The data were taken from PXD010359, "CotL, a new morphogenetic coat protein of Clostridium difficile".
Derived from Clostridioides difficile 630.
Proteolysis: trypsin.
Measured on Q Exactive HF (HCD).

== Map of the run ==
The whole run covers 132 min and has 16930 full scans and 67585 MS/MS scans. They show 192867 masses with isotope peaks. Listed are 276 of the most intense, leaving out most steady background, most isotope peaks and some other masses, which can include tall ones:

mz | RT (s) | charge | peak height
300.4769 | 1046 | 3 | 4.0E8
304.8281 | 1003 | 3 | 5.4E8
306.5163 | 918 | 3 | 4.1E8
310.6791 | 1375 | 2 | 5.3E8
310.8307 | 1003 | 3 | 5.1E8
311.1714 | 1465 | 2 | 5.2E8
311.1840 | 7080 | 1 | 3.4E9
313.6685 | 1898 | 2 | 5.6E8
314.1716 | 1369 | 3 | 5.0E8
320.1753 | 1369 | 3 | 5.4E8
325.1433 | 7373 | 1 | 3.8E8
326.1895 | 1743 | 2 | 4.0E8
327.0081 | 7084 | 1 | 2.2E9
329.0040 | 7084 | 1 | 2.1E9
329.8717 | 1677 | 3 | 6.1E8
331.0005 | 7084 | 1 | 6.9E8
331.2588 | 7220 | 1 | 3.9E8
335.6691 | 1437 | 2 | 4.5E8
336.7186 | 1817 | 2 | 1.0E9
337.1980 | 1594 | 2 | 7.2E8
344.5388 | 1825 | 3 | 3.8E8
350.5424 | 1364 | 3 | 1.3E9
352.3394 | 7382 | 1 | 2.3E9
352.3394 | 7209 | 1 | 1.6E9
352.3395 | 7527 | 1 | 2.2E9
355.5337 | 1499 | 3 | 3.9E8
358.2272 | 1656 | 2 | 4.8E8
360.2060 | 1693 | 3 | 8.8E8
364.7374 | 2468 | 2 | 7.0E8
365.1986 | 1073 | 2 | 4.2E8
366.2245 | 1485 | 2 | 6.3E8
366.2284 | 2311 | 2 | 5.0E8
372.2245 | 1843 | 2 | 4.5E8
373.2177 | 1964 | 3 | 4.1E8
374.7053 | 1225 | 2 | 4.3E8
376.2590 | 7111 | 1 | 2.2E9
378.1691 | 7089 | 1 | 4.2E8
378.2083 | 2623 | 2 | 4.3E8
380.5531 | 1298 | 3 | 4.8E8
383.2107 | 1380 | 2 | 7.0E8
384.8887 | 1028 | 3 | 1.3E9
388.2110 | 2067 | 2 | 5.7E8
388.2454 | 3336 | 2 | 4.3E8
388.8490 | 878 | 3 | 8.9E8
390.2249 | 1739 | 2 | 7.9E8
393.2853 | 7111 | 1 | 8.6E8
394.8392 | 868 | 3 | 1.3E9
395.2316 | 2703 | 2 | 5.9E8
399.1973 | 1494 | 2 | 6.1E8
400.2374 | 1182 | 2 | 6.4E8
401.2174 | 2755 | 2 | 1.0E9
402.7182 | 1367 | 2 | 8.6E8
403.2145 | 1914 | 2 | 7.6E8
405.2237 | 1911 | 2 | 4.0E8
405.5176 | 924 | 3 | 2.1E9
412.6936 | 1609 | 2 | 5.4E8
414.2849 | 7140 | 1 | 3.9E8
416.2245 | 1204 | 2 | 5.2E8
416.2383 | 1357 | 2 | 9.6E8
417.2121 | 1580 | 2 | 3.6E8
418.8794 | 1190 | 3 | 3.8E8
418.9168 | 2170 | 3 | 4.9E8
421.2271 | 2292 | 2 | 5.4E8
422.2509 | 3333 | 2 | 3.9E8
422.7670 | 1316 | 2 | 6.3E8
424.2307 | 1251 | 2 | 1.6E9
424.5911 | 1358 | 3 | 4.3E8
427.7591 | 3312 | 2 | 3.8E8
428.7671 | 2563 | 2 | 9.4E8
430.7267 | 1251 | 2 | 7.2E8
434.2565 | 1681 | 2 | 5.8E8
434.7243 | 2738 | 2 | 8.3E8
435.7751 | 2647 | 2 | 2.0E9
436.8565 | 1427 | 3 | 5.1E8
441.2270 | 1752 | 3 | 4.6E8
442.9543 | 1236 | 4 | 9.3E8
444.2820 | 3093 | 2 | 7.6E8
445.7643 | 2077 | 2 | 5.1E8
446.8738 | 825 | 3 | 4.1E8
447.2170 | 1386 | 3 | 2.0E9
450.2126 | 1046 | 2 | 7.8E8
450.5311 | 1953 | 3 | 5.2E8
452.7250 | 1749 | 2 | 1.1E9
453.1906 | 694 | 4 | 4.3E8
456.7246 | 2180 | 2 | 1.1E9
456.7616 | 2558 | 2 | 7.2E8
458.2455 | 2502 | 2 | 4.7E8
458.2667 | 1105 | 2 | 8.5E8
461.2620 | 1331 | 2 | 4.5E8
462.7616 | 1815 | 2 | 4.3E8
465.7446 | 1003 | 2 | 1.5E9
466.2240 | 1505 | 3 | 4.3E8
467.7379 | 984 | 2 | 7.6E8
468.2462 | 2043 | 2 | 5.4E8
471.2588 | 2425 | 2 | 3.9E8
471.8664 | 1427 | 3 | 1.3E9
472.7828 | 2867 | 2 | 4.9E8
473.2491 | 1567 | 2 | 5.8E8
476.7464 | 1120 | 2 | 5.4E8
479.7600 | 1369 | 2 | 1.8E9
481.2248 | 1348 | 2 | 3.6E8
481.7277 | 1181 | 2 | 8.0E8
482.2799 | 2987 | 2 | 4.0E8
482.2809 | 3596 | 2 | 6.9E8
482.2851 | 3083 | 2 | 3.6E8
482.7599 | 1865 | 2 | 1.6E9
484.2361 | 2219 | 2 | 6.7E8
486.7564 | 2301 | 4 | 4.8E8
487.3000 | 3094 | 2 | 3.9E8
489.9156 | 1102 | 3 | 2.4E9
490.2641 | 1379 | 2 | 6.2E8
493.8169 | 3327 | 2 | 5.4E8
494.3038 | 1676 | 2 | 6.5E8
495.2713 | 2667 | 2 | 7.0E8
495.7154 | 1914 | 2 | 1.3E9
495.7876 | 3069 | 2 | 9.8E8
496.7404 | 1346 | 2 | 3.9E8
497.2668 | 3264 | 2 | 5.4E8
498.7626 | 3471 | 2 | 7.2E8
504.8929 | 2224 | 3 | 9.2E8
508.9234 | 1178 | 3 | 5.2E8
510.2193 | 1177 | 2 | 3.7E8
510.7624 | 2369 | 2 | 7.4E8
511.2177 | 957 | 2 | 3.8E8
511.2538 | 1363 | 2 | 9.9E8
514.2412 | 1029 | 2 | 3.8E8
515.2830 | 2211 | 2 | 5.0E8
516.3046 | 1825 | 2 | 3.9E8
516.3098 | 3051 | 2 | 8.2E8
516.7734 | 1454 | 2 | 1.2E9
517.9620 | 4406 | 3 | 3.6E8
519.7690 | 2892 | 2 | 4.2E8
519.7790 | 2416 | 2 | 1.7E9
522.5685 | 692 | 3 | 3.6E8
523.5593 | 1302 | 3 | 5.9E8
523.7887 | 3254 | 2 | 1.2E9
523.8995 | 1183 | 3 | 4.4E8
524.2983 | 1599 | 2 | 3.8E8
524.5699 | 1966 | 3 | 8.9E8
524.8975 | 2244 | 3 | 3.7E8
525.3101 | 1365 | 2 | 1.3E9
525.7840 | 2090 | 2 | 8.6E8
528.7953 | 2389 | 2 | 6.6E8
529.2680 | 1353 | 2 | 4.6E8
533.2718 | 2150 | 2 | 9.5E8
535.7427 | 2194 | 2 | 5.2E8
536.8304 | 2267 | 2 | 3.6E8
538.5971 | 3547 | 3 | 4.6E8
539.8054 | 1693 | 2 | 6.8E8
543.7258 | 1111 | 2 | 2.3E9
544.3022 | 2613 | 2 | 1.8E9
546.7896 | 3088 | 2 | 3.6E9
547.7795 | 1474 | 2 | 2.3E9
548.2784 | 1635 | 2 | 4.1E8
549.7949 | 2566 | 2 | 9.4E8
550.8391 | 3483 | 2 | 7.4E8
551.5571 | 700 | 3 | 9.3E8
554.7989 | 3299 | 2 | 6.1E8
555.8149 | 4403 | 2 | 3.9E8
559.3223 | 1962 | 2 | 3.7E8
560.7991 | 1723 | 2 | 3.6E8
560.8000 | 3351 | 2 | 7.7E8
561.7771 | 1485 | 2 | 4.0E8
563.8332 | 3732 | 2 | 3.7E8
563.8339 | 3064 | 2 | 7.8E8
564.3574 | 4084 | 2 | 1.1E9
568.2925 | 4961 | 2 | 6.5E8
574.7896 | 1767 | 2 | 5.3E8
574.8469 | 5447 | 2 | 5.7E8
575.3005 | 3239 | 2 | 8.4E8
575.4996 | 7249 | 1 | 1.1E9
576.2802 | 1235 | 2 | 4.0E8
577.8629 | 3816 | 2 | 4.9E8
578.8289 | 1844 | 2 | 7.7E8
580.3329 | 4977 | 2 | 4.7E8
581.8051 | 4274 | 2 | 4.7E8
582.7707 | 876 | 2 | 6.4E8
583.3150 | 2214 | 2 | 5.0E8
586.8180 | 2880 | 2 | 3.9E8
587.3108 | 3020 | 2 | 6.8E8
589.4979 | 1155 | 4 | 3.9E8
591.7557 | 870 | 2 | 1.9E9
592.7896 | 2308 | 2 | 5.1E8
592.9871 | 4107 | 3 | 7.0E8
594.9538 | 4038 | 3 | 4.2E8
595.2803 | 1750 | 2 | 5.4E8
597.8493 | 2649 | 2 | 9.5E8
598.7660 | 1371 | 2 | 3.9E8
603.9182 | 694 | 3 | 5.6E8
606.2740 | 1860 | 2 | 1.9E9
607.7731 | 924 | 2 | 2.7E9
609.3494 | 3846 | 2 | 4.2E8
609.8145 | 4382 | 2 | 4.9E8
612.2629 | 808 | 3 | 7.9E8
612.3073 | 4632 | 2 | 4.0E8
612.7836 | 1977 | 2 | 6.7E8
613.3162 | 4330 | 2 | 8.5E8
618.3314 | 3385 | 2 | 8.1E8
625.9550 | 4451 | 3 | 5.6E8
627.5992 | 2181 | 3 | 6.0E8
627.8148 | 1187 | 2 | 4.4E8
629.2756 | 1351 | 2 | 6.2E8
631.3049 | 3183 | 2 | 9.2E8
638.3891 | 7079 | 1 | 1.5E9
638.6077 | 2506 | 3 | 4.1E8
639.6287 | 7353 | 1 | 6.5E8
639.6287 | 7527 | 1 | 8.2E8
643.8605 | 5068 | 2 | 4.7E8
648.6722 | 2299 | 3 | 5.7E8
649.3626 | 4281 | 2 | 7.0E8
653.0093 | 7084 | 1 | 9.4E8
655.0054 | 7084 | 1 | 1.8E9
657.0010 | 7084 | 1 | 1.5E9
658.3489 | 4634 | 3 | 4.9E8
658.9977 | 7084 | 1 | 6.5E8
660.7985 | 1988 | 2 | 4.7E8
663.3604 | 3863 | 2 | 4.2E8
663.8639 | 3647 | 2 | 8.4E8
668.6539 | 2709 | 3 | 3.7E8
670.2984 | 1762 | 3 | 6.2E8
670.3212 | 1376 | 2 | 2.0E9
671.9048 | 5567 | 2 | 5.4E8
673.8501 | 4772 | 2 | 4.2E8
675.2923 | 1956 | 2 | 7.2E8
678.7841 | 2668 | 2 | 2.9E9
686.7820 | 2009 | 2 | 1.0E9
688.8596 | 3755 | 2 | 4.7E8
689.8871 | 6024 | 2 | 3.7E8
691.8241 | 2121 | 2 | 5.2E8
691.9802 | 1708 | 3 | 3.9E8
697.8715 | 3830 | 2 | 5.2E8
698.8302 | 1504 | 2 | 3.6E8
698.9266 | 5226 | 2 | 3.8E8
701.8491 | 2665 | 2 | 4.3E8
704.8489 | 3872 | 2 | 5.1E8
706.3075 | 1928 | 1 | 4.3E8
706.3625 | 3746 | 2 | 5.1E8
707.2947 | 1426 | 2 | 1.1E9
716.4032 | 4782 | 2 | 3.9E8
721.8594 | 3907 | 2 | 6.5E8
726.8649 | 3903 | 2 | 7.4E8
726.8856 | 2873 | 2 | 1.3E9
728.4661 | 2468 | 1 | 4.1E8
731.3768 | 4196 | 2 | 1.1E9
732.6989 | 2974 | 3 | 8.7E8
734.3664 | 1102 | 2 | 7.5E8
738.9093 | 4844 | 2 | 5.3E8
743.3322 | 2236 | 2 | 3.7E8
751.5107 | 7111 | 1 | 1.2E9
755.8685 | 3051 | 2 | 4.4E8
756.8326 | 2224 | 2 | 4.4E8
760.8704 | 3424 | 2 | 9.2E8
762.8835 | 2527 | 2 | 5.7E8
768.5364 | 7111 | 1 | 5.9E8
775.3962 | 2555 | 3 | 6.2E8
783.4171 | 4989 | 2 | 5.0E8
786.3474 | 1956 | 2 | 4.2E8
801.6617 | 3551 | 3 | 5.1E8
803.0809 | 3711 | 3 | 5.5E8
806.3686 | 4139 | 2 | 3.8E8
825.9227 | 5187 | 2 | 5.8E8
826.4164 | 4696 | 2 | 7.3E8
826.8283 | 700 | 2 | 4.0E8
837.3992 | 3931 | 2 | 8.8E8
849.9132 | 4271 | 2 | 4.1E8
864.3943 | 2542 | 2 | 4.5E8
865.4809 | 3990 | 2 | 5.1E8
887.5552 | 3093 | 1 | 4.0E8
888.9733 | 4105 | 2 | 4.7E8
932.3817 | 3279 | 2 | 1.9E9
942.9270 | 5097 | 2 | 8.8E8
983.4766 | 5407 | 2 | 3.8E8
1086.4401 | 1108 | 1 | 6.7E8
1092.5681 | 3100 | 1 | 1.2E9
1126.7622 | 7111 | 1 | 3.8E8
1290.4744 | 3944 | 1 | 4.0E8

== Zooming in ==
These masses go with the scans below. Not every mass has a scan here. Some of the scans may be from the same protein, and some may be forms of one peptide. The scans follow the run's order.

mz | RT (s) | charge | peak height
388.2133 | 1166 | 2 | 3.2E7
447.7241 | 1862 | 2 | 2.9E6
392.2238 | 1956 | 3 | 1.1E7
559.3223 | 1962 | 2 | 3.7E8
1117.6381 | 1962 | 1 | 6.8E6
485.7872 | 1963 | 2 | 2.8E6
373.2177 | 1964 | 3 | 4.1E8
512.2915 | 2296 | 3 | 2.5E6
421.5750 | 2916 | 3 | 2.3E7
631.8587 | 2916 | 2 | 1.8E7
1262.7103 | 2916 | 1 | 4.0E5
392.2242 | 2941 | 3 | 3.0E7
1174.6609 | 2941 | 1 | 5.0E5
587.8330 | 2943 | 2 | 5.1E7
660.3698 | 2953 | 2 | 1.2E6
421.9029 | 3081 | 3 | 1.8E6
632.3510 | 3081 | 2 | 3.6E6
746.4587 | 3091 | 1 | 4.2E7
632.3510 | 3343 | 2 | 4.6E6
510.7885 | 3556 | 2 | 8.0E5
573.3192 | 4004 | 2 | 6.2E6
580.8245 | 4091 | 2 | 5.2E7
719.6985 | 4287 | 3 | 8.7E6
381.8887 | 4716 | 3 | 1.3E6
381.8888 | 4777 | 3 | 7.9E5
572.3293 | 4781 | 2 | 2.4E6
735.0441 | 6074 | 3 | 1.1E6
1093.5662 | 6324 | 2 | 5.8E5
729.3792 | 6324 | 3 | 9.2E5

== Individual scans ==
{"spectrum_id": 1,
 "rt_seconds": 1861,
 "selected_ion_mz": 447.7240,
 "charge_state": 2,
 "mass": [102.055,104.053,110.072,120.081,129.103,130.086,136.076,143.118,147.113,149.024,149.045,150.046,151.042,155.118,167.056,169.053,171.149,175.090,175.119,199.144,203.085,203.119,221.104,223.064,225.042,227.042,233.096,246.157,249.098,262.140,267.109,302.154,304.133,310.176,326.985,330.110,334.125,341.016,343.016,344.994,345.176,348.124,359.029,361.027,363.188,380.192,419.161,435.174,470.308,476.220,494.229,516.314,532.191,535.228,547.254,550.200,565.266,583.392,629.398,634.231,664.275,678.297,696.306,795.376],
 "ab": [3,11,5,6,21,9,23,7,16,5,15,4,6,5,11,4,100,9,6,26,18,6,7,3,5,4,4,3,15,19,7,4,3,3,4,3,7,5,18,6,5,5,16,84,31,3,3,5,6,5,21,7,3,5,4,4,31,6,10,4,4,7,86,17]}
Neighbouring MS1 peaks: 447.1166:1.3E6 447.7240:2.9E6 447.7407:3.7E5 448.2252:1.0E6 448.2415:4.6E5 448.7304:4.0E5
Leading candidate: VVMAMTDK
Confidence: 0.99
Protein: Butyryl-CoA dehydrogenase (bcd2, Q18AQ1)
Explained peaks:
* 171.15 = a2
* 696.31 = y6
* 565.27 = y5
* 363.19 = y3
* 199.14 = b2
* 129.10 = y1-H2O
* 494.23 = y4
* 262.14 = y2
* 203.09 = int. MA
* 795.38 = y7
* 147.11 = y1
* 104.05 = imm M
* 130.09 = y1-NH3
* 175.09 = int. MA-CO
* 334.13 = int. MAM
* 678.30 = y6-H2O
* 476.22 = y4-H2O
* 348.12 = int. MTD
* 345.18 = y3-H2O
* 435.17 = int. MAMT
* 302.15 = int. VMA
* 547.25 = y5-H2O
* 233.10 = int. MT
* 419.16 = int. AMTD
* 304.13 = int. AMT
* 330.11 = int. MTD-H2O

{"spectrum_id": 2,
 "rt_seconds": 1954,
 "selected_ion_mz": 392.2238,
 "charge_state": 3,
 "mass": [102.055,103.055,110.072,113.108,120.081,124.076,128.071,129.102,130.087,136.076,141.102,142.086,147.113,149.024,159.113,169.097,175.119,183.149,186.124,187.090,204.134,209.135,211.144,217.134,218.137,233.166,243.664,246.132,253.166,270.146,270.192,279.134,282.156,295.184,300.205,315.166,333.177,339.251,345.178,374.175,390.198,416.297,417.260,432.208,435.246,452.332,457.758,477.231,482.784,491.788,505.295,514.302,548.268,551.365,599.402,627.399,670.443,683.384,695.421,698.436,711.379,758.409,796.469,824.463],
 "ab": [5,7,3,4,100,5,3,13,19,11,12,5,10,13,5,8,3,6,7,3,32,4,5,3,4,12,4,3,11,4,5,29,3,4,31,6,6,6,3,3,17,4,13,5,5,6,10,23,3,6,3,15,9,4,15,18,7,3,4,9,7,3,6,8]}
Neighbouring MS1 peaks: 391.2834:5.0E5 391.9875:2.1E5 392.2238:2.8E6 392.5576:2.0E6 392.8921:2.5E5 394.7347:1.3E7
Leading candidate: FLRPLASGE[Carbamidomethyl]K
Confidence: 0.70
Protein: Butyryl-CoA dehydrogenase (bcd2, Q18AQ1), if the peptide is right
Explained peaks:
* 120.08 = imm F
* 477.23 = y4
* 130.09 = y1-NH3
* 627.40 = b5
* 390.20 = y3
* 599.40 = a5
* 514.30 = y9²⁺
* 417.26 = b3
* 129.10 = y1-H2O
* 233.17 = a2
* 147.11 = y1
* 457.76 = y8²⁺
* 548.27 = y5
* 698.44 = b6
* 670.44 = a6
* 183.15 = int. PL-CO
* 315.17 = y2-H2O
* 333.18 = y2
* 211.14 = int. PL
* 270.19 = int. LR
* 209.14 = b3²⁺
* 187.09 = y3-NH3²⁺
* 758.41 = y7
* 505.30 = y9-H2O²⁺

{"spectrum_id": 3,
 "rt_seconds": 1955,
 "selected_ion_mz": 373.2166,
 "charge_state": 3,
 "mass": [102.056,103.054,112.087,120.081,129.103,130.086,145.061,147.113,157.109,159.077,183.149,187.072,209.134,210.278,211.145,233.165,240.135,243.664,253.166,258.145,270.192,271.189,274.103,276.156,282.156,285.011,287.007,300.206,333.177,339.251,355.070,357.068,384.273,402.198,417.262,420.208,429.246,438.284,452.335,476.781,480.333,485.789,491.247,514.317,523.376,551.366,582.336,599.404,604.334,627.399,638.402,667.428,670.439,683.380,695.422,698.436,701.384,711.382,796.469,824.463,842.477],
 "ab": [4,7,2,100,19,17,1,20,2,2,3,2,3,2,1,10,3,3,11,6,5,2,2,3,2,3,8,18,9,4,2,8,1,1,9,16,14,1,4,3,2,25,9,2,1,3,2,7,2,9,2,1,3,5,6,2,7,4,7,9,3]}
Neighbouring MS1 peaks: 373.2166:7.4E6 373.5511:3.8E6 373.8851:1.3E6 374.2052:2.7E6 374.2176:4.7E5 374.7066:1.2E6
Leading candidate: FLRPLASGEK
Confidence: 0.99
Protein: Butyryl-CoA dehydrogenase (bcd2, Q18AQ1)
Explained peaks:
* 120.08 = imm F
* 485.79 = y9²⁺
* 147.11 = y1
* 129.10 = y1-H2O
* 130.09 = y1-NH3
* 420.21 = y4
* 429.25 = y8²⁺
* 233.17 = a2
* 627.40 = b5
* 417.26 = b3
* 491.25 = y5
* 333.18 = y3
* 599.40 = a5
* 701.38 = y7
* 258.15 = y2-H2O
* 270.19 = int. LR
* 683.38 = y7-H2O
* 102.06 = imm E
* 209.13 = b3²⁺
* 183.15 = int. PL-CO
* 476.78 = y9-H2O²⁺
* 276.16 = y2
* 670.44 = a6
* 698.44 = b6
* 187.07 = int. GE
* 604.33 = y6
* 480.33 = int. LRPL
* 112.09 = imm R-NH3
* 159.08 = int. AS
* 514.32 = b4
* 274.10 = int. SGE
* 145.06 = int. SG
* 438.28 = int. RPLA
* 211.15 = int. PL
* 402.20 = y4-H2O

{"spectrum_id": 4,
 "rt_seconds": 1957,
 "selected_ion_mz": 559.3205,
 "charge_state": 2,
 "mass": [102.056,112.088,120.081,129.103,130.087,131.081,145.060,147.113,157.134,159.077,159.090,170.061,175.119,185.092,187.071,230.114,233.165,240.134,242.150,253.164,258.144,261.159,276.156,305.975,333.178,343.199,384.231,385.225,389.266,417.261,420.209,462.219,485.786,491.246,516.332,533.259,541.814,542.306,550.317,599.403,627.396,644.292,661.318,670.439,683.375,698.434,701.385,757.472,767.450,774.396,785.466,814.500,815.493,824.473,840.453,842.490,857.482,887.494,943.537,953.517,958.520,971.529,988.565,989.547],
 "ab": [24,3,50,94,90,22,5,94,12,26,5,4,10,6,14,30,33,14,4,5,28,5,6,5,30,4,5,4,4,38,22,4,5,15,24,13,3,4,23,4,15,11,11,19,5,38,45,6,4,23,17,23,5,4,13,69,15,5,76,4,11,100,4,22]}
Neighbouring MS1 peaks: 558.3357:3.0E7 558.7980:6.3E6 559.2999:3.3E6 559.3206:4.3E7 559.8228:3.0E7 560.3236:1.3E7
The same neutral mass as scan 3, at another charge and at about the same time. Shared peaks include that scan's b6, y1, y2, y3, y4, y5, y7 and y9²⁺.
Leading candidate: FLRPLASGEK
Confidence: 0.99
Protein: Butyryl-CoA dehydrogenase (bcd2, Q18AQ1)
Explained peaks:
* 971.53 = b9
* 129.10 = y1-H2O
* 147.11 = y1
* 130.09 = y1-NH3
* 943.54 = a9
* 842.49 = b8
* 120.08 = imm F
* 701.39 = y7
* 417.26 = b3
* 698.43 = b6
* 233.17 = a2
* 333.18 = y3
* 258.14 = y2-H2O
* 159.08 = int. AS
* 102.06 = imm E
* 550.32 = precursor-H2O²⁺
* 131.08 = int. AS-CO
* 420.21 = y4
* 670.44 = a6
* 785.47 = b7
* 491.25 = y5
* 627.40 = b5
* 857.48 = y8
* 187.07 = int. GE
* 840.45 = y8-NH3
* 757.47 = a7
* 276.16 = y2
* 683.38 = y7-H2O
* 261.16 = b2
* 145.06 = int. SG
* 384.23 = b7-H2O²⁺
* 485.79 = y9²⁺
* 824.47 = b8-H2O
* 953.52 = b9-H2O
* 599.40 = a5
* 767.45 = b7-H2O
* 389.27 = a3
* 112.09 = imm R-NH3

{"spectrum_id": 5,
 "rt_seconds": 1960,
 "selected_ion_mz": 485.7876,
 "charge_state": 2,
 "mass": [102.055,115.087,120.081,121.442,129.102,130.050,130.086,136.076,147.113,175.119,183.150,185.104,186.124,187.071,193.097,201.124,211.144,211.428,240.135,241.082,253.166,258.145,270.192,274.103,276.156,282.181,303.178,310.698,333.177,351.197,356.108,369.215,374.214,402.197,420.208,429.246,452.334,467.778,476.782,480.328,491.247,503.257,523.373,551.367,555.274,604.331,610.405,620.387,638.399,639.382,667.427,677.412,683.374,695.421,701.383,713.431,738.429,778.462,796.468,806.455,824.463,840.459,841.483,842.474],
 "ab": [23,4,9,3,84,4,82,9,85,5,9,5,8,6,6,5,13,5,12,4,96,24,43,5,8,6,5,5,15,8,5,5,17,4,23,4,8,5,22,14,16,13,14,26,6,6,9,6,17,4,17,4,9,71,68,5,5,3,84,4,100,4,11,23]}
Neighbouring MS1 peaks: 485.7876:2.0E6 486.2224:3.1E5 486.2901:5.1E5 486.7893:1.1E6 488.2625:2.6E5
Against scan 4, the neutral mass is about 147.07 Da lighter. The two peak together, so the shorter may have broken off the longer in the ion source. The peaks in common include scan 4's y1, y2, y3, y4, y5 and y7. Moved by the same mass: that scan's b3 to 270.19 (b2 here), b5 to 480.33 (b4 here), b6 to 551.37 (b5 here), b7 to 638.40 (b6 here), b8 to 695.42 (b7 here).
Leading candidate: LRPLASGEK
Confidence: 0.99
Protein: Butyryl-CoA dehydrogenase (bcd2, Q18AQ1)
Explained peaks:
* 824.46 = b8
* 253.17 = b2-NH3
* 147.11 = y1
* 129.10 = y1-H2O
* 796.47 = a8
* 130.09 = y1-NH3
* 695.42 = b7
* 701.38 = y7
* 270.19 = b2
* 551.37 = b5
* 258.15 = y2-H2O
* 102.06 = imm E
* 420.21 = y4
* 476.78 = precursor-H2O²⁺
* 667.43 = a7
* 638.40 = b6
* 491.25 = y5
* 333.18 = y3
* 523.37 = a5
* 480.33 = b4
* 211.14 = int. PL
* 610.41 = a6
* 183.15 = int. PL-CO
* 683.37 = y7-H2O
* 452.33 = a4
* 351.20 = y7²⁺
* 276.16 = y2
* 555.27 = int. PLASGE
* 187.07 = int. GE
* 620.39 = b6-H2O
* 282.18 = int. PLA
* 604.33 = y6
* 310.70 = b6-H2O²⁺
* 274.10 = int. SGE
* 369.22 = int. PLAS
* 840.46 = y8-NH3
* 677.41 = b7-H2O
* 806.46 = b8-H2O
* 402.20 = y4-H2O
* 429.25 = y8²⁺

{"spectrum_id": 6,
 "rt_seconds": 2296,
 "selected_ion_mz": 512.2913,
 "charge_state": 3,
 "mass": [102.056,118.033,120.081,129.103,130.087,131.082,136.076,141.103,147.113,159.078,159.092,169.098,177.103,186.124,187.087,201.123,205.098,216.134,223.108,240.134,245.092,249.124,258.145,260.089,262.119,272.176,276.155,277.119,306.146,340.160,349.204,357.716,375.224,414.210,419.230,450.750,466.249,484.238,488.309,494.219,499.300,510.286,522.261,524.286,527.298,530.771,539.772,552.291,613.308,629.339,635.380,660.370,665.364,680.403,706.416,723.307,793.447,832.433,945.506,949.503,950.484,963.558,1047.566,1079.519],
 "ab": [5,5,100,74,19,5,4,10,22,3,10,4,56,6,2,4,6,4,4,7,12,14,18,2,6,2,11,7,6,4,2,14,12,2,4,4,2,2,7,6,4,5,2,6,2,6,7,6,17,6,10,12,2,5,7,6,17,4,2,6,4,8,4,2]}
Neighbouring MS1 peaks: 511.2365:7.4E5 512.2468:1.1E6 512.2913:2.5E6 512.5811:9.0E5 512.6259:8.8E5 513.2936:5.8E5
Leading candidate: SKGNK[Carbamidomethyl]GISAFIVEK
Confidence: 0.70
Protein: Butyryl-CoA dehydrogenase (bcd2, Q18AQ1), if the peptide is right
Explained peaks:
* 120.08 = imm F
* 129.10 = y1-H2O
* 147.11 = y1
* 130.09 = y1-NH3
* 258.15 = y2-H2O
* 793.45 = y7
* 375.22 = y3
* 660.37 = y12²⁺
* 276.16 = y2
* 635.38 = y5
* 963.56 = y9
* 488.31 = y4
* 706.42 = y6
* 524.29 = b10²⁺
* 186.12 = int. KG
* 306.15 = int. SAF
* 629.34 = b6
* 102.06 = imm E
* 131.08 = int. SA-CO
* 216.13 = b2
* 201.12 = int. IS
* 1047.57 = b10
* 419.23 = int. ISAF
* 450.75 = b9²⁺
* 159.08 = int. SA
* 414.21 = int. GNK[Carbamidomethyl]G

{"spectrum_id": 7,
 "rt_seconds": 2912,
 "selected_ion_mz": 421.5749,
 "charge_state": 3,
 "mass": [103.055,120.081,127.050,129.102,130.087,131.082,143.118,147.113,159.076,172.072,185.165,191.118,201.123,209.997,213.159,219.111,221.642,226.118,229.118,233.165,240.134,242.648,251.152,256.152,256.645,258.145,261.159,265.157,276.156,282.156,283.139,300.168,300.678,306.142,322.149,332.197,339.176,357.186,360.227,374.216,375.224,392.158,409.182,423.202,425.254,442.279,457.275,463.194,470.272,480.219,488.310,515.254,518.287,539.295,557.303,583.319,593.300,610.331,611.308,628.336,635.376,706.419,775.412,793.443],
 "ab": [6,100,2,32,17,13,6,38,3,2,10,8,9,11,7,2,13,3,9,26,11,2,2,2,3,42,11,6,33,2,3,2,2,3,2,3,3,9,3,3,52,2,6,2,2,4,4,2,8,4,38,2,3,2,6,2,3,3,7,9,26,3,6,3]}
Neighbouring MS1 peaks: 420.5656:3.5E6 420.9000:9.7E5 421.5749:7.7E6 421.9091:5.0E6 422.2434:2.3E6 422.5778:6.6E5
Leading candidate: GNKGISAFIVEK
Confidence: 0.99
Protein: Butyryl-CoA dehydrogenase (bcd2, Q18AQ1)
Explained peaks:
* 120.08 = imm F
* 375.22 = y3
* 258.15 = y2-H2O
* 147.11 = y1
* 488.31 = y4
* 276.16 = y2
* 129.10 = y1-H2O
* 233.17 = int. FI-CO
* 635.38 = y5
* 130.09 = y1-NH3
* 131.08 = int. SA-CO
* 261.16 = int. FI
* 185.17 = int. IV-CO
* 628.34 = b7
* 357.19 = b4
* 229.12 = int. VE
* 201.12 = int. IS
* 470.27 = b5
* 191.12 = int. AF-CO
* 213.16 = int. IV
* 611.31 = b7-NH3
* 775.41 = b8
* 557.30 = b6
* 442.28 = a5
* 332.20 = int. AFI
* 706.42 = y6
* 793.44 = y7
* 360.23 = int. FIV
* 283.14 = b3-NH3
* 339.18 = b4-H2O
* 610.33 = b7-H2O
* 159.08 = int. SA
* 306.14 = int. SAF
* 219.11 = int. AF
* 539.30 = b6-H2O
* 282.16 = b3-H2O
* 172.07 = b2
* 300.17 = b3

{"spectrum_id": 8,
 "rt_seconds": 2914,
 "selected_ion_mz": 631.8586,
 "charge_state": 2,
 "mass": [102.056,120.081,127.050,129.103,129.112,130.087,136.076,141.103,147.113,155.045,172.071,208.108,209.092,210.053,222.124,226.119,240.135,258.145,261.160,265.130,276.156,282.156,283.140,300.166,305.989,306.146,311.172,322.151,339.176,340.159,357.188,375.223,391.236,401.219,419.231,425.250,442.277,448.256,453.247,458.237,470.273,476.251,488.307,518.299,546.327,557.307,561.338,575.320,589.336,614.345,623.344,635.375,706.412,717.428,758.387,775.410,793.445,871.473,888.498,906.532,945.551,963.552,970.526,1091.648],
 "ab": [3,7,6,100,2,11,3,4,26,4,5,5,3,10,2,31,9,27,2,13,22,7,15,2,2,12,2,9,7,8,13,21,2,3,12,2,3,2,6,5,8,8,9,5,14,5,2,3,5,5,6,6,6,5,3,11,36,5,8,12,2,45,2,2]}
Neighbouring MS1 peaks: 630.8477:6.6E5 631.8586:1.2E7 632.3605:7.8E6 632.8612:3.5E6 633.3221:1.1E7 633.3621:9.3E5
Same neutral mass as scan 7, at another charge and at about the same time. Shared peaks include that scan's b8, y1, y2, y3, y4, y5, y6 and y7.
Leading candidate: GNKGISAFIVEK
Confidence: 0.99
Protein: Butyryl-CoA dehydrogenase (bcd2, Q18AQ1)
Explained peaks:
* 129.10 = y1-H2O
* 963.55 = y9
* 793.45 = y7
* 258.15 = y2-H2O
* 147.11 = y1
* 276.16 = y2
* 375.22 = y3
* 283.14 = b3-NH3
* 546.33 = y10²⁺
* 357.19 = b4
* 906.53 = y8
* 306.15 = int. SAF
* 419.23 = int. ISAF
* 130.09 = y1-NH3
* 775.41 = b8
* 488.31 = y4
* 470.27 = b5
* 340.16 = b4-NH3
* 888.50 = b9
* 339.18 = b4-H2O
* 282.16 = b3-H2O
* 120.08 = imm F
* 635.38 = y5
* 706.41 = y6
* 623.34 = precursor-NH3²⁺
* 453.25 = b5-NH3
* 871.47 = b9-NH3
* 557.31 = b6
* 172.07 = b2
* 155.05 = b2-NH3
* 442.28 = a5
* 758.39 = b8-NH3
* 102.06 = imm E
* 1091.65 = y10
* 945.55 = y9-H2O
* 300.17 = b3
* 261.16 = int. FI
* 970.53 = b10-NH3

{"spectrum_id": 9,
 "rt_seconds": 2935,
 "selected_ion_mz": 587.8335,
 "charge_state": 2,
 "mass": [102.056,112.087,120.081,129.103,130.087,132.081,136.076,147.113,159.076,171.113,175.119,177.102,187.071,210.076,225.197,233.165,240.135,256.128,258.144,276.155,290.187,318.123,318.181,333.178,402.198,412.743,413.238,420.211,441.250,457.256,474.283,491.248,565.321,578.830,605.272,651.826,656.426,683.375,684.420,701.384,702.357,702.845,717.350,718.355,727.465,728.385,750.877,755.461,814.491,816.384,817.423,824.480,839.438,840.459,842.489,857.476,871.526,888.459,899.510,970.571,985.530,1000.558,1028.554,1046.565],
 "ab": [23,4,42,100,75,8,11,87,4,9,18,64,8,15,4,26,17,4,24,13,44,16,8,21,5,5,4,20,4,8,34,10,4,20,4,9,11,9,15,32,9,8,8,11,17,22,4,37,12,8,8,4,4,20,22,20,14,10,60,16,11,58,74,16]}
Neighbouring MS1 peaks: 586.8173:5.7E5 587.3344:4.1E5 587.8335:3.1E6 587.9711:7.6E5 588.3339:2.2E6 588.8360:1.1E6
Relative to scan 3, this peptide measures about 57.02 Da heavier. Shared peaks include that scan's y1, y2, y3, y4, y5 and y7. Shifted by that mass: scan 3's b3 to 474.28, b5 to 684.42, b6 to 755.46.
Leading candidate: [Carbamidomethyl]-FLRPLASGEK
Confidence: 0.90
Protein: Butyryl-CoA dehydrogenase (bcd2, Q18AQ1)
Explained peaks:
* 129.10 = y1-H2O
* 147.11 = y1
* 130.09 = y1-NH3
* 1028.55 = b9
* 177.10 = a1
* 899.51 = b8
* 1000.56 = a9
* 290.19 = a2
* 120.08 = imm F
* 755.46 = b6
* 474.28 = b3
* 701.38 = y7
* 258.14 = y2-H2O
* 102.06 = imm E
* 842.49 = b7
* 333.18 = y3
* 578.83 = precursor-H2O²⁺
* 420.21 = y4
* 840.46 = y8-NH3
* 727.47 = a6
* 970.57 = y9
* 684.42 = b5
* 276.16 = y2
* 814.49 = a7
* 656.43 = a5
* 491.25 = y5
* 683.38 = y7-H2O
* 187.07 = int. GE
* 457.26 = b3-NH3
* 318.18 = b2
* 412.74 = b7-H2O²⁺
* 402.20 = y4-H2O
* 441.25 = b8-H2O²⁺
* 413.24 = b7-NH3²⁺
* 112.09 = imm R-NH3
* 824.48 = b7-H2O
* 159.08 = int. AS

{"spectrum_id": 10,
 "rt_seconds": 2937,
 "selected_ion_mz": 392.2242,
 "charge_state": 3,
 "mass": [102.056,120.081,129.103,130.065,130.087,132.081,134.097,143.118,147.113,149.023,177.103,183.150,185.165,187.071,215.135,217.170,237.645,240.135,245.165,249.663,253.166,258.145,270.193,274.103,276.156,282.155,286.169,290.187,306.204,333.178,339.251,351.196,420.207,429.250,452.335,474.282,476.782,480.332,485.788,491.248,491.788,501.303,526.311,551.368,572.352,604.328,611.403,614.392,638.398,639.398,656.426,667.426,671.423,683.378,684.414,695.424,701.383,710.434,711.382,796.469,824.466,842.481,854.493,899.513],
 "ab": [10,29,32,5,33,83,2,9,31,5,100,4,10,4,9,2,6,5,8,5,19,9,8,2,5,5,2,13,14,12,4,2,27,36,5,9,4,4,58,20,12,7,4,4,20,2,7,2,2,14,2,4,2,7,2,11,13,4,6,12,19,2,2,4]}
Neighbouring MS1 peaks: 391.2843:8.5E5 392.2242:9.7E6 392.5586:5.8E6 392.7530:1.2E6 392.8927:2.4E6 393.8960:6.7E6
The same neutral mass as scan 9, at another charge and at about the same time. Recurring here: that scan's b7, b8, y1, y2, y3, y4, y5 and y7.
Leading candidate: [Carbamidomethyl]-FLRPLASGEK
Confidence: 0.90
Protein: Butyryl-CoA dehydrogenase (bcd2, Q18AQ1)
Explained peaks:
* 177.10 = a1
* 485.79 = y9²⁺
* 429.25 = y8²⁺
* 130.09 = y1-NH3
* 129.10 = y1-H2O
* 147.11 = y1
* 120.08 = imm F
* 420.21 = y4
* 491.25 = y5
* 824.47 = b7-H2O
* 701.38 = y7
* 290.19 = a2
* 333.18 = y3
* 102.06 = imm E
* 258.15 = y2-H2O
* 474.28 = b3
* 270.19 = int. LR
* 683.38 = y7-H2O
* 237.65 = b3²⁺
* 276.16 = y2
* 476.78 = y9-H2O²⁺
* 480.33 = int. LRPL
* 899.51 = b8
* 187.07 = int. GE
* 286.17 = b4²⁺
* 604.33 = y6
* 684.41 = b5
* 274.10 = int. SGE
* 656.43 = a5
* 842.48 = b7
* 351.20 = y7²⁺

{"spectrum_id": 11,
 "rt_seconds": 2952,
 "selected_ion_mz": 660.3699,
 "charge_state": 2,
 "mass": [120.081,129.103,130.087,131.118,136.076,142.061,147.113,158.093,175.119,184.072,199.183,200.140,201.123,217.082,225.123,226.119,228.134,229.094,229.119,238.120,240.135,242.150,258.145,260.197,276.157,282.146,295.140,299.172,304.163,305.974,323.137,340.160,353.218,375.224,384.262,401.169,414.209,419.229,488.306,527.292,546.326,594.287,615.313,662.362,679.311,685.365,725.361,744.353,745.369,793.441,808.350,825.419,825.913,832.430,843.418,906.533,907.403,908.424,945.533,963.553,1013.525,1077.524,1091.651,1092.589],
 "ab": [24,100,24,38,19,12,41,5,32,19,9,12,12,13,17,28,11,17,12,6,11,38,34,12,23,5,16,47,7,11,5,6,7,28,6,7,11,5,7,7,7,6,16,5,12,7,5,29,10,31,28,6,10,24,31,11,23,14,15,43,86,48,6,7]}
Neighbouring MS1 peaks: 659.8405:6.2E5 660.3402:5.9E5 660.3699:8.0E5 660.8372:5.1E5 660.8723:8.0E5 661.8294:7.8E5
Compared with scan 7, the neutral mass is about 57.02 Da heavier. Shared peaks include that scan's y1, y2, y3, y4 and y7. Moved by the same mass: that scan's b2 to 229.09, b4 to 414.21, b5 to 527.29, b7 to 685.37, b8 to 832.43.
Leading candidate: [Carbamidomethyl]-GNKGISAFIVEK
Confidence: 0.70
Protein: Butyryl-CoA dehydrogenase (bcd2, Q18AQ1), if the peptide is right
Explained peaks:
* 129.10 = y1-H2O
* 963.55 = y9
* 147.11 = y1
* 258.15 = y2-H2O
* 793.44 = y7
* 375.22 = y3
* 832.43 = b8
* 130.09 = y1-NH3
* 120.08 = imm F
* 276.16 = y2
* 229.09 = b2
* 945.53 = b9
* 906.53 = y8
* 414.21 = b4
* 488.31 = y4
* 546.33 = y10²⁺
* 685.37 = b7
* 527.29 = b5
* 1091.65 = y10
* 340.16 = b3-NH3
* 419.23 = int. ISAF

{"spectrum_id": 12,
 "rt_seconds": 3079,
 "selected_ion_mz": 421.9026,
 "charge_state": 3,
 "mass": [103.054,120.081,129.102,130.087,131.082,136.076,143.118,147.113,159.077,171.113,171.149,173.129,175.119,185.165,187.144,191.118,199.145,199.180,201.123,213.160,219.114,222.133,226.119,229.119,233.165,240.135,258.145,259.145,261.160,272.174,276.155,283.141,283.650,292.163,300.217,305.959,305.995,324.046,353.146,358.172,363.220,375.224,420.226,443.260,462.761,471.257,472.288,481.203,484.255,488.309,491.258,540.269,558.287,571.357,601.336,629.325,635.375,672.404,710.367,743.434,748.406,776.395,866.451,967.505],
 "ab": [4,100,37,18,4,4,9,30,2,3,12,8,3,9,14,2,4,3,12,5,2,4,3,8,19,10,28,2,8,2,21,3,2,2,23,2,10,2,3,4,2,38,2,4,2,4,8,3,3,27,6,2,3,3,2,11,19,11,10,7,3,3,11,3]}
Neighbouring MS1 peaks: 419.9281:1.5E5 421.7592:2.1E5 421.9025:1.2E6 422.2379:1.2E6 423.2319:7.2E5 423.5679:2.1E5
Relative to scan 7, this peptide measures about 0.98 Da heavier. The peaks in common include scan 7's y1, y2, y3, y4 and y5. Shifted by that mass: that scan's b4 to 358.17, b5 to 471.26, b6 to 558.29, b7 to 629.33, b8 to 776.40.
Leading candidate: GN[Deamidated]KGISAFIVEK
Confidence: 0.95
Protein: Butyryl-CoA dehydrogenase (bcd2, Q18AQ1)
Explained peaks:
* 120.08 = imm F
* 375.22 = y3
* 129.10 = y1-H2O
* 147.11 = y1
* 258.15 = y2-H2O
* 488.31 = y4
* 276.16 = y2
* 233.17 = int. FI-CO
* 635.38 = y5
* 130.09 = y1-NH3
* 201.12 = int. IS
* 629.33 = b7
* 185.17 = int. IV-CO
* 143.12 = int. GI-CO
* 229.12 = int. VE
* 173.13 = int. IS-CO
* 261.16 = int. FI
* 213.16 = int. IV
* 358.17 = b4
* 471.26 = b5
* 443.26 = a5
* 131.08 = int. SA-CO
* 171.11 = int. GI
* 558.29 = b6
* 776.40 = b8
* 283.14 = b3-H2O
* 191.12 = int. AF-CO
* 159.08 = int. SA
* 219.11 = int. AF

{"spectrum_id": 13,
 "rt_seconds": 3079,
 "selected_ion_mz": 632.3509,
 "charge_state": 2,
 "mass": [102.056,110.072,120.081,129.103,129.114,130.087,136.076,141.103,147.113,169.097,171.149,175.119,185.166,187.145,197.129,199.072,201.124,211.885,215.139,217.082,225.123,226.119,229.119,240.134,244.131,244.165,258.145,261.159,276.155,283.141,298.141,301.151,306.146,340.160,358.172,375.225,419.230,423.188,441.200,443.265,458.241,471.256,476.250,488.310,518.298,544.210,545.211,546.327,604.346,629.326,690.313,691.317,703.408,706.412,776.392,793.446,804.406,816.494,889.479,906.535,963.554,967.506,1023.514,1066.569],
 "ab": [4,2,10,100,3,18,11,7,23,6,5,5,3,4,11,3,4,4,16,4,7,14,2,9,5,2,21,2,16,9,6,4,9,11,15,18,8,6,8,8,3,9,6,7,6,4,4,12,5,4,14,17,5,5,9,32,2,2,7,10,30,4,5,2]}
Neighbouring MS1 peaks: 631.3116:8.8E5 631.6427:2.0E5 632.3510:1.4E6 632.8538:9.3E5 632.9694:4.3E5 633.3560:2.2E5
Same neutral mass as scan 12, in a different charge state and at about the same time. The peaks in common include that scan's b4, b5, b7, b8, y1, y2, y3 and y4.
Leading candidate: GN[Deamidated]KGISAFIVEK
Confidence: 0.98
Protein: Butyryl-CoA dehydrogenase (bcd2, Q18AQ1)
Explained peaks:
* 129.10 = y1-H2O
* 793.45 = y7
* 963.55 = y9
* 147.11 = y1
* 258.15 = y2-H2O
* 375.23 = y3
* 130.09 = y1-NH3
* 276.16 = y2
* 358.17 = b4
* 546.33 = y10²⁺
* 340.16 = b4-H2O
* 120.08 = imm F
* 906.54 = y8
* 306.15 = int. SAF
* 283.14 = b3-H2O
* 776.39 = b8
* 471.26 = b5
* 419.23 = int. ISAF
* 443.27 = a5
* 889.48 = b9
* 488.31 = y4
* 244.13 = int. N[Deamidated]K
* 706.41 = y6
* 301.15 = b3
* 629.33 = b7
* 102.06 = imm E
* 201.12 = int. IS
* 229.12 = int. VE
* 261.16 = int. FI

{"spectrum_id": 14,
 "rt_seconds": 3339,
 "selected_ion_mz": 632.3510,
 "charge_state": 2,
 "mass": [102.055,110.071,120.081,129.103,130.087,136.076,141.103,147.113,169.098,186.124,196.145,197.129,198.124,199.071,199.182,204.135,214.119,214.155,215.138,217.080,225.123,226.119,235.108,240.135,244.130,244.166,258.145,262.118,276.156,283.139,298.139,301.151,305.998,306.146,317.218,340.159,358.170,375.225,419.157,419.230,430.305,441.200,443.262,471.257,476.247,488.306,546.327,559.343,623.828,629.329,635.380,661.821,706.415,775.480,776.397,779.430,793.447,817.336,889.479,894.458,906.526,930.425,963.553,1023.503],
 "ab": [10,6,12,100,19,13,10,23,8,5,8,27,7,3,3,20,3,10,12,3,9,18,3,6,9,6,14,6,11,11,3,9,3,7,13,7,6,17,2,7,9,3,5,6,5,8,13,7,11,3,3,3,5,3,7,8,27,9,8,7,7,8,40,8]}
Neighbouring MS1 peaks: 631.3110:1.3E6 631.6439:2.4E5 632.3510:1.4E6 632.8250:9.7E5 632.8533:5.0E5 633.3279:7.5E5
The same precursor as scan 13, but 4 min later. Recurring here: that scan's y2, y3, y4, y6, y7, y8, y9 and y10²⁺.
Leading candidate: GN[Deamidated]KGISAFIVEK
Confidence: 0.98
Protein: Butyryl-CoA dehydrogenase (bcd2, Q18AQ1)
Explained peaks:
* 129.10 = y1-H2O
* 963.55 = y9
* 793.45 = y7
* 147.11 = y1
* 130.09 = y1-NH3
* 375.23 = y3
* 258.15 = y2-H2O
* 546.33 = y10²⁺
* 120.08 = imm F
* 276.16 = y2
* 283.14 = b3-H2O
* 102.06 = imm E
* 301.15 = b3
* 488.31 = y4
* 889.48 = b9
* 306.15 = int. SAF
* 340.16 = b4-H2O
* 776.40 = b8
* 906.53 = y8
* 419.23 = int. ISAF
* 471.26 = b5
* 358.17 = b4
* 443.26 = a5
* 706.42 = y6
* 635.38 = y5
* 629.33 = b7

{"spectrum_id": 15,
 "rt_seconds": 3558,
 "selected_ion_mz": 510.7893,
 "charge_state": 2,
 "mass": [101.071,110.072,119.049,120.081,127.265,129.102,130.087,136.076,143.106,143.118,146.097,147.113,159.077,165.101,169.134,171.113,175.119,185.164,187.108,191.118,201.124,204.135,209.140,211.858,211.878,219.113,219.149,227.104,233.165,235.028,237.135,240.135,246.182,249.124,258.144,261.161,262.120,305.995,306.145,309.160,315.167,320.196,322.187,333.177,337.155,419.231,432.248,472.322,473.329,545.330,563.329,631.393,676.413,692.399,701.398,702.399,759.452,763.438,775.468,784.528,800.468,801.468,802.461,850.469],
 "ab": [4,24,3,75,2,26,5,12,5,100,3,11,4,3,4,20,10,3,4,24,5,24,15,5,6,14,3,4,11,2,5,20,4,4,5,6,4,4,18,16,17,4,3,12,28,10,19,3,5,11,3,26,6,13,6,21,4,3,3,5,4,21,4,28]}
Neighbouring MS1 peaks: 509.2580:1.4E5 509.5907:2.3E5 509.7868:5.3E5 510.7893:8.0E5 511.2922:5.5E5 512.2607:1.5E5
Leading candidate: GISAFIVE[Carbamidomethyl]K
Confidence: 0.70
Protein: Butyryl-CoA dehydrogenase (bcd2, Q18AQ1), if the peptide is right
Explained peaks:
* 143.12 = a2
* 120.08 = imm F
* 850.47 = y7
* 129.10 = y1-H2O
* 191.12 = int. AF-CO
* 171.11 = b2
* 240.14 = b3-H2O
* 432.25 = y3
* 306.15 = int. SAF
* 315.17 = y2-H2O
* 219.11 = int. AF
* 692.40 = y5
* 333.18 = y2
* 233.17 = int. FI-CO
* 147.11 = y1
* 545.33 = y4
* 419.23 = int. ISAF
* 261.16 = int. FI
* 201.12 = int. IS
* 258.14 = b3
* 130.09 = y1-NH3
* 159.08 = int. SA
* 763.44 = y6

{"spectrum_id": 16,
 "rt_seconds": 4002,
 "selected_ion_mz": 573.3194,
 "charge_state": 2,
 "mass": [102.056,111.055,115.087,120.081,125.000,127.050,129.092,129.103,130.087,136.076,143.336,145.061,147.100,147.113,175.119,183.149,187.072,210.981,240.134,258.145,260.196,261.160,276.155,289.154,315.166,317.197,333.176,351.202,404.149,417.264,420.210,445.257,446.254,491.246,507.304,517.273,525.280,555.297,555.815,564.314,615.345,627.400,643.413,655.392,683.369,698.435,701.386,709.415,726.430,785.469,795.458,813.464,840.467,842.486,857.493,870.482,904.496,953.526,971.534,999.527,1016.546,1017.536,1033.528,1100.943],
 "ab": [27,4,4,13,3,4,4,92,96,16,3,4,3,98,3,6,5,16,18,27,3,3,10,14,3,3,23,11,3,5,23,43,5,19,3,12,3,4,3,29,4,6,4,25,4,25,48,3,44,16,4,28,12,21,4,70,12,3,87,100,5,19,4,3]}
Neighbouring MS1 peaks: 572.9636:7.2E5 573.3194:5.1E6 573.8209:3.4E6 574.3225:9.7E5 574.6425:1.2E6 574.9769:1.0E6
Compared with scan 3, the neutral mass is about 28.00 Da heavier. The peaks in common include scan 3's y1, y2, y3, y4, y5 and y7. Shifted by that mass: scan 3's b3 to 445.26, b5 to 655.39, b6 to 726.43.
Leading candidate: [Formyl]-FLRPLASGEK
Confidence: 0.90
Protein: Butyryl-CoA dehydrogenase (bcd2, Q18AQ1)
Explained peaks:
* 999.53 = b9
* 147.11 = y1
* 130.09 = y1-NH3
* 129.10 = y1-H2O
* 971.53 = a9
* 870.48 = b8
* 701.39 = y7
* 726.43 = b6
* 445.26 = b3
* 564.31 = precursor-H2O²⁺
* 813.46 = b7
* 258.15 = y2-H2O
* 102.06 = imm E
* 698.44 = a6
* 655.39 = b5
* 420.21 = y4
* 333.18 = y3
* 842.49 = a8
* 491.25 = y5
* 785.47 = a7
* 289.15 = b2
* 120.08 = imm F
* 840.47 = y8-NH3
* 276.16 = y2
* 627.40 = a5
* 187.07 = int. GE
* 417.26 = a3
* 683.37 = y7-H2O
* 145.06 = int. SG
* 795.46 = b7-H2O
* 857.49 = y8
* 127.05 = int. SG-H2O
* 315.17 = y3-H2O
* 525.28 = b4-NH3
* 261.16 = a2

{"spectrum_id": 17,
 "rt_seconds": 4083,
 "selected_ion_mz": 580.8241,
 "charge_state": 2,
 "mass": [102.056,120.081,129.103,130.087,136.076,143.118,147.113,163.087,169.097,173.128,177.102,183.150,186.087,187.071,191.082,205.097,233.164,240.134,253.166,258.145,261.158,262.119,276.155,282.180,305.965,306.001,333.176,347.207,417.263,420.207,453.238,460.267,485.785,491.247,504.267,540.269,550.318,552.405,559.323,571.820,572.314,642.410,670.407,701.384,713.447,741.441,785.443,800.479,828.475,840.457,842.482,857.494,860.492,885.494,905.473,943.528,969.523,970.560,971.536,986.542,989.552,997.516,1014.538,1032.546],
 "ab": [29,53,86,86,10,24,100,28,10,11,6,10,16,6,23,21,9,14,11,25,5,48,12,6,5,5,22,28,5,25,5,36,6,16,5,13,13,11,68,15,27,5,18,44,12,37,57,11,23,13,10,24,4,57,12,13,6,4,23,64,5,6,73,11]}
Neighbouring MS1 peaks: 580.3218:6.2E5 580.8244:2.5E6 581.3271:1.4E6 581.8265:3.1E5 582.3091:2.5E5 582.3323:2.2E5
Relative to scan 10, this peptide measures about 14.02 Da lighter. The peaks in common include scan 10's y1, y2, y3, y4, y5, y7 and y9²⁺. Moved by the same mass: scan 10's b3 to 460.27, b5 to 670.41, b7 to 828.48, b8 to 885.49.
Leading candidate: [Carbamyl]-FLRPLASGEK
Confidence: 0.90
Protein: Butyryl-CoA dehydrogenase (bcd2, Q18AQ1)
Explained peaks:
* 147.11 = y1
* 130.09 = y1-NH3
* 129.10 = y1-H2O
* 1014.54 = b9
* 986.54 = a9
* 885.49 = b8
* 120.08 = imm F
* 701.38 = y7
* 741.44 = b6
* 460.27 = b3
* 102.06 = imm E
* 163.09 = a1
* 572.31 = precursor-NH3²⁺
* 258.15 = y2-H2O
* 420.21 = y4
* 857.49 = y8
* 828.48 = b7
* 191.08 = b1
* 333.18 = y3
* 670.41 = b5
* 491.25 = y5
* 571.82 = precursor-H2O²⁺
* 840.46 = y8-NH3
* 276.16 = y2
* 713.45 = a6
* 800.48 = a7
* 187.07 = int. GE
* 997.52 = b9-NH3
* 282.18 = int. PLA
* 485.79 = y9²⁺
* 642.41 = a5
* 970.56 = y9

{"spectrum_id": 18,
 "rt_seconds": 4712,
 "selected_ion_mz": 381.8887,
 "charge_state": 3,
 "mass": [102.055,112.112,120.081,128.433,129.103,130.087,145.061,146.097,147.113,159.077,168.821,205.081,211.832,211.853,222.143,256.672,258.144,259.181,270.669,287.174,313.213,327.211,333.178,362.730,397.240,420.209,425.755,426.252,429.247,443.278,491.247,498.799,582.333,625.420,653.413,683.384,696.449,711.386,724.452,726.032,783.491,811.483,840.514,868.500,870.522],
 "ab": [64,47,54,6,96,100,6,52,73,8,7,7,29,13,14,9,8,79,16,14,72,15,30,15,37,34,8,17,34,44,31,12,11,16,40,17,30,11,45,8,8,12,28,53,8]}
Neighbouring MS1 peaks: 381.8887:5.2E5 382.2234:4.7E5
Against scan 3, this peptide measures about 26.02 Da heavier. Shared peaks include that scan's y1, y3, y4, y5 and y8²⁺. Moved by the same mass, divided by the ion's charge: that scan's b3 to 443.28, b3²⁺ to 222.14, b5 to 653.41, b6 to 724.45.
Leading candidate: [Delta:H(2)C(2)]-FLRPLASGEK
Confidence: 0.75
Protein: Butyryl-CoA dehydrogenase (bcd2, Q18AQ1), if the peptide is right
Explained peaks:
* 130.09 = y1-NH3
* 129.10 = y1-H2O
* 259.18 = a2
* 147.11 = y1
* 102.06 = imm E
* 120.08 = imm F
* 868.50 = b8
* 146.10 = a1
* 724.45 = b6
* 443.28 = b3
* 653.41 = b5
* 397.24 = b7-H2O²⁺
* 429.25 = y8²⁺
* 420.21 = y4
* 491.25 = y5
* 333.18 = y3
* 840.51 = a8
* 426.25 = b3-NH3
* 270.67 = b4²⁺
* 625.42 = a5
* 327.21 = b5²⁺
* 362.73 = b6²⁺
* 222.14 = b3²⁺
* 287.17 = b2
* 811.48 = b7
* 783.49 = a7
* 258.14 = y2-H2O
* 425.76 = b8-H2O²⁺
* 159.08 = int. AS
* 145.06 = int. SG

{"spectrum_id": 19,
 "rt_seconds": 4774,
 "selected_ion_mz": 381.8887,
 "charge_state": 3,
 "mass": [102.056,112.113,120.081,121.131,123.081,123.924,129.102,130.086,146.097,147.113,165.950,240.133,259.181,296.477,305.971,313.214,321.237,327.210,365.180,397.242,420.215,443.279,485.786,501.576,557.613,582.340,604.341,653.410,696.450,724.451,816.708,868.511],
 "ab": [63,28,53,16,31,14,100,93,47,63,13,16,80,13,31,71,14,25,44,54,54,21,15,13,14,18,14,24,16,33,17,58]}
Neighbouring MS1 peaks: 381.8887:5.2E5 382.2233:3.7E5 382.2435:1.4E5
Compared with scan 3, the neutral mass is about 26.02 Da heavier. The peaks in common include that scan's y1, y4, y6 and y9²⁺. Moved by the same mass: scan 3's b3 to 443.28, b5 to 653.41, b6 to 724.45.
Leading candidate: [Delta:H(2)C(2)]-FLRPLASGEK
Confidence: 0.80
Protein: Butyryl-CoA dehydrogenase (bcd2, Q18AQ1), if the peptide is right
Explained peaks:
* 129.10 = y1-H2O
* 130.09 = y1-NH3
* 259.18 = a2
* 147.11 = y1
* 102.06 = imm E
* 868.51 = b8
* 397.24 = b7-H2O²⁺
* 420.22 = y4
* 120.08 = imm F
* 146.10 = a1
* 724.45 = b6
* 327.21 = b5²⁺
* 653.41 = b5
* 443.28 = b3
* 485.79 = y9²⁺
* 604.34 = y6

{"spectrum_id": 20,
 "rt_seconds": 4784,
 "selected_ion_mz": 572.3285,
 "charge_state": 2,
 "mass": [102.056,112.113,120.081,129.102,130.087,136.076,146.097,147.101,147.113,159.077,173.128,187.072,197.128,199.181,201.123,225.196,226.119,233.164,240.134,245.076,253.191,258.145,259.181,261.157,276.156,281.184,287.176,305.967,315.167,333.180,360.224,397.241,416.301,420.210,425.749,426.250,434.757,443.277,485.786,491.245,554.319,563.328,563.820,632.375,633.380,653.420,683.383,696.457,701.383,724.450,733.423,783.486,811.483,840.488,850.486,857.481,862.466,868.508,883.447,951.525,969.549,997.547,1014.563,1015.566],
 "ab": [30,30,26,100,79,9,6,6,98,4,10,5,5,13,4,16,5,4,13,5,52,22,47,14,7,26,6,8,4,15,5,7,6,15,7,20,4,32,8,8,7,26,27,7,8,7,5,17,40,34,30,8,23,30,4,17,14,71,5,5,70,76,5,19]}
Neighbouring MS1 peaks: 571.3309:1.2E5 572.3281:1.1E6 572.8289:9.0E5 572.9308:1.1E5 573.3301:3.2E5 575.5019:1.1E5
Relative to scan 3, the neutral mass is about 26.01 Da heavier. The peaks in common include scan 3's y1, y2, y3, y4, y5, y7 and y9²⁺. Moved by the same mass: that scan's b3 to 443.28, b5 to 653.42, b6 to 724.45.
Leading candidate: [Delta:H(2)C(2)]-FLRPLASGEK
Confidence: 0.90
Protein: Butyryl-CoA dehydrogenase (bcd2, Q18AQ1)
Explained peaks:
* 129.10 = y1-H2O
* 147.11 = y1
* 130.09 = y1-NH3
* 997.55 = b9
* 868.51 = b8
* 969.55 = a9
* 259.18 = a2
* 701.38 = y7
* 724.45 = b6
* 443.28 = b3
* 102.06 = imm E
* 563.82 = precursor-NH3²⁺
* 563.33 = precursor-H2O²⁺
* 120.08 = imm F
* 811.48 = b7
* 258.15 = y2-H2O
* 426.25 = b3-NH3
* 857.48 = y8
* 696.46 = a6
* 420.21 = y4
* 333.18 = y3
* 783.49 = a7
* 491.25 = y5
* 485.79 = y9²⁺
* 425.75 = b8-H2O²⁺
* 397.24 = b7-H2O²⁺
* 653.42 = b5
* 276.16 = y2
* 146.10 = a1
* 287.18 = b2
* 187.07 = int. GE
* 683.38 = y7-H2O
* 850.49 = b8-H2O
* 315.17 = y3-H2O
* 434.76 = b8²⁺
* 159.08 = int. AS

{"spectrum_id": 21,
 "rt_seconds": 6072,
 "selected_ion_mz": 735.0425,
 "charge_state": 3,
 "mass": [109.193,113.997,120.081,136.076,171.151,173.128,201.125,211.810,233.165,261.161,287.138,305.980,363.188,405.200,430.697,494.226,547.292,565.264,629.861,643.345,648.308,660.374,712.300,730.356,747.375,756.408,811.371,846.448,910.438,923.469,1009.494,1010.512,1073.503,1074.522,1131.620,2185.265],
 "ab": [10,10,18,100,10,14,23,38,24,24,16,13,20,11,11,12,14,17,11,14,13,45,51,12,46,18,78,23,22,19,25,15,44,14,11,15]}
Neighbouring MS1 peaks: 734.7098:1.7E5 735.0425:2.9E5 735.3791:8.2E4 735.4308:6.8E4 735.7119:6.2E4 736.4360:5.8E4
Leading candidate: IFITNAIAGDIYVVM[Oxidation]AMTDK picked at isotope +1
Confidence: 0.90
Protein: Butyryl-CoA dehydrogenase (bcd2, Q18AQ1)
Explained peaks:
* 136.08 = imm Y
* 811.37 = y7
* 712.30 = y6
* 747.38 = y7-CH4SO
* 660.37 = b6
* 1073.50 = y9
* 261.16 = b2
* 233.17 = a2
* 910.44 = y8
* 363.19 = y3
* 120.08 = imm F
* 565.26 = y5
* 287.14 = int. TNA
* 643.35 = b6-NH3
* 494.23 = y4

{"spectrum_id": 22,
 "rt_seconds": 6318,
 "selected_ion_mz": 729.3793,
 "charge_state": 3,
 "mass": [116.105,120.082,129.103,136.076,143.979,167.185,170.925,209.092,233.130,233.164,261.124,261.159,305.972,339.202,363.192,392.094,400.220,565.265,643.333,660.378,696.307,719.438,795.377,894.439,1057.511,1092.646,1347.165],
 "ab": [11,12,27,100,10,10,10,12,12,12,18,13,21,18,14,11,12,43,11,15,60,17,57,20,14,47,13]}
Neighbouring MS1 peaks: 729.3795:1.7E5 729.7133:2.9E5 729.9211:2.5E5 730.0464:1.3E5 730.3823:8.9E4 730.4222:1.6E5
Compared with scan 1, this peptide measures about 1291.68 Da heavier. The peaks in common include scan 1's y3, y5, y6 and y7.
Leading candidate: IFITNAIAGDIYVVMAMTDK
Confidence: 0.90
Protein: Butyryl-CoA dehydrogenase (bcd2, Q18AQ1)
Explained peaks:
* 136.08 = imm Y
* 696.31 = y6
* 795.38 = y7
* 565.27 = y5
* 129.10 = y1-H2O
* 894.44 = y8
* 660.38 = b6
* 1057.51 = y9
* 363.19 = y3
* 261.16 = b2
* 400.22 = int. ITNA
* 233.16 = a2
* 120.08 = imm F
* 643.33 = b6-NH3

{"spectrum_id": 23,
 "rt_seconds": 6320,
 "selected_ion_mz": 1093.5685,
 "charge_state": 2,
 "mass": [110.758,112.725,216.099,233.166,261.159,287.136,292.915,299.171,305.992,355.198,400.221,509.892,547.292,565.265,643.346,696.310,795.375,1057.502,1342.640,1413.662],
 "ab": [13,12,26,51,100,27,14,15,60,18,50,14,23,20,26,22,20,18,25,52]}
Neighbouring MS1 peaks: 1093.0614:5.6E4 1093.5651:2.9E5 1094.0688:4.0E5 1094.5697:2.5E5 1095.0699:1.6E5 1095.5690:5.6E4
The same neutral mass as scan 22, in a different charge state and at about the same time. The peaks in common include scan 22's b2, y5, y6, y7 and y9.
Leading candidate: IFITNAIAGDIYVVMAMTDK
Confidence: 0.90
Protein: Butyryl-CoA dehydrogenase (bcd2, Q18AQ1)
Explained peaks:
* 261.16 = b2
* 1413.66 = y13
* 233.17 = a2
* 400.22 = int. ITNA
* 287.14 = int. TNA
* 216.10 = int. TN
* 643.35 = b6-NH3
* 1342.64 = y12
* 696.31 = y6
* 565.27 = y5
* 795.38 = y7
* 1057.50 = y9
* 299.17 = int. NAI

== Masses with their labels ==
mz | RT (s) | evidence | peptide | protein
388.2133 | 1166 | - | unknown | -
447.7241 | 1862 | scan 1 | VVMAMTDK | bcd2
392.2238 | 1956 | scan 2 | FLRPLASGE[Carbamidomethyl]K (uncertain) | bcd2, if the peptide is right
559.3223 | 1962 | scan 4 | FLRPLASGEK | bcd2
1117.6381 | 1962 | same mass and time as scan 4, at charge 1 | FLRPLASGEK | bcd2
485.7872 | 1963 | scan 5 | LRPLASGEK | bcd2
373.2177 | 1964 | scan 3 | FLRPLASGEK | bcd2
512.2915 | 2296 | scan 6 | SKGNK[Carbamidomethyl]GISAFIVEK (uncertain) | bcd2, if the peptide is right
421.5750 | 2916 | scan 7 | GNKGISAFIVEK | bcd2
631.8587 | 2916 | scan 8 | GNKGISAFIVEK | bcd2
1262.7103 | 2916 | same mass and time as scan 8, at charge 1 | GNKGISAFIVEK | bcd2
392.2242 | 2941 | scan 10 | [Carbamidomethyl]-FLRPLASGEK | bcd2
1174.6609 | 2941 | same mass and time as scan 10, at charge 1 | [Carbamidomethyl]-FLRPLASGEK | bcd2
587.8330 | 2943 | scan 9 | [Carbamidomethyl]-FLRPLASGEK | bcd2
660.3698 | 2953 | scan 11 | [Carbamidomethyl]-GNKGISAFIVEK (uncertain) | bcd2, if the peptide is right
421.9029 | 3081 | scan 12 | GN[Deamidated]KGISAFIVEK | bcd2
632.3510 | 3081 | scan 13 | GN[Deamidated]KGISAFIVEK | bcd2
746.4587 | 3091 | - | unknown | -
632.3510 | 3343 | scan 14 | GN[Deamidated]KGISAFIVEK | bcd2
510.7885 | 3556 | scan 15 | GISAFIVE[Carbamidomethyl]K (uncertain) | bcd2, if the peptide is right
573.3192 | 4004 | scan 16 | [Formyl]-FLRPLASGEK | bcd2
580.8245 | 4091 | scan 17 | [Carbamyl]-FLRPLASGEK | bcd2
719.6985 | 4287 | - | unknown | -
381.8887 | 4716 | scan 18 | [Delta:H(2)C(2)]-FLRPLASGEK (uncertain) | bcd2, if the peptide is right
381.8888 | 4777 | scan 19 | [Delta:H(2)C(2)]-FLRPLASGEK (uncertain) | bcd2, if the peptide is right
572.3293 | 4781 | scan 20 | [Delta:H(2)C(2)]-FLRPLASGEK | bcd2
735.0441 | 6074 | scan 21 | IFITNAIAGDIYVVM[Oxidation]AMTDK picked at isotope +1 | bcd2
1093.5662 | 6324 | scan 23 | IFITNAIAGDIYVVMAMTDK | bcd2
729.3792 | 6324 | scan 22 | IFITNAIAGDIYVVMAMTDK | bcd2

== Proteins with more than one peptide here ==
- Scans 1, 3, 4, 5, 7, 8, 9, 10, 12, 13, 14, 16, 17, 20, 21, 22 and 23: 5 peptides of Butyryl-CoA dehydrogenase (bcd2, Q18AQ1). These scans cover residues 109-118, 154-173 and 176-187 of its 378 residues. Scans 2, 6, 11, 15, 18 and 19 may belong here too.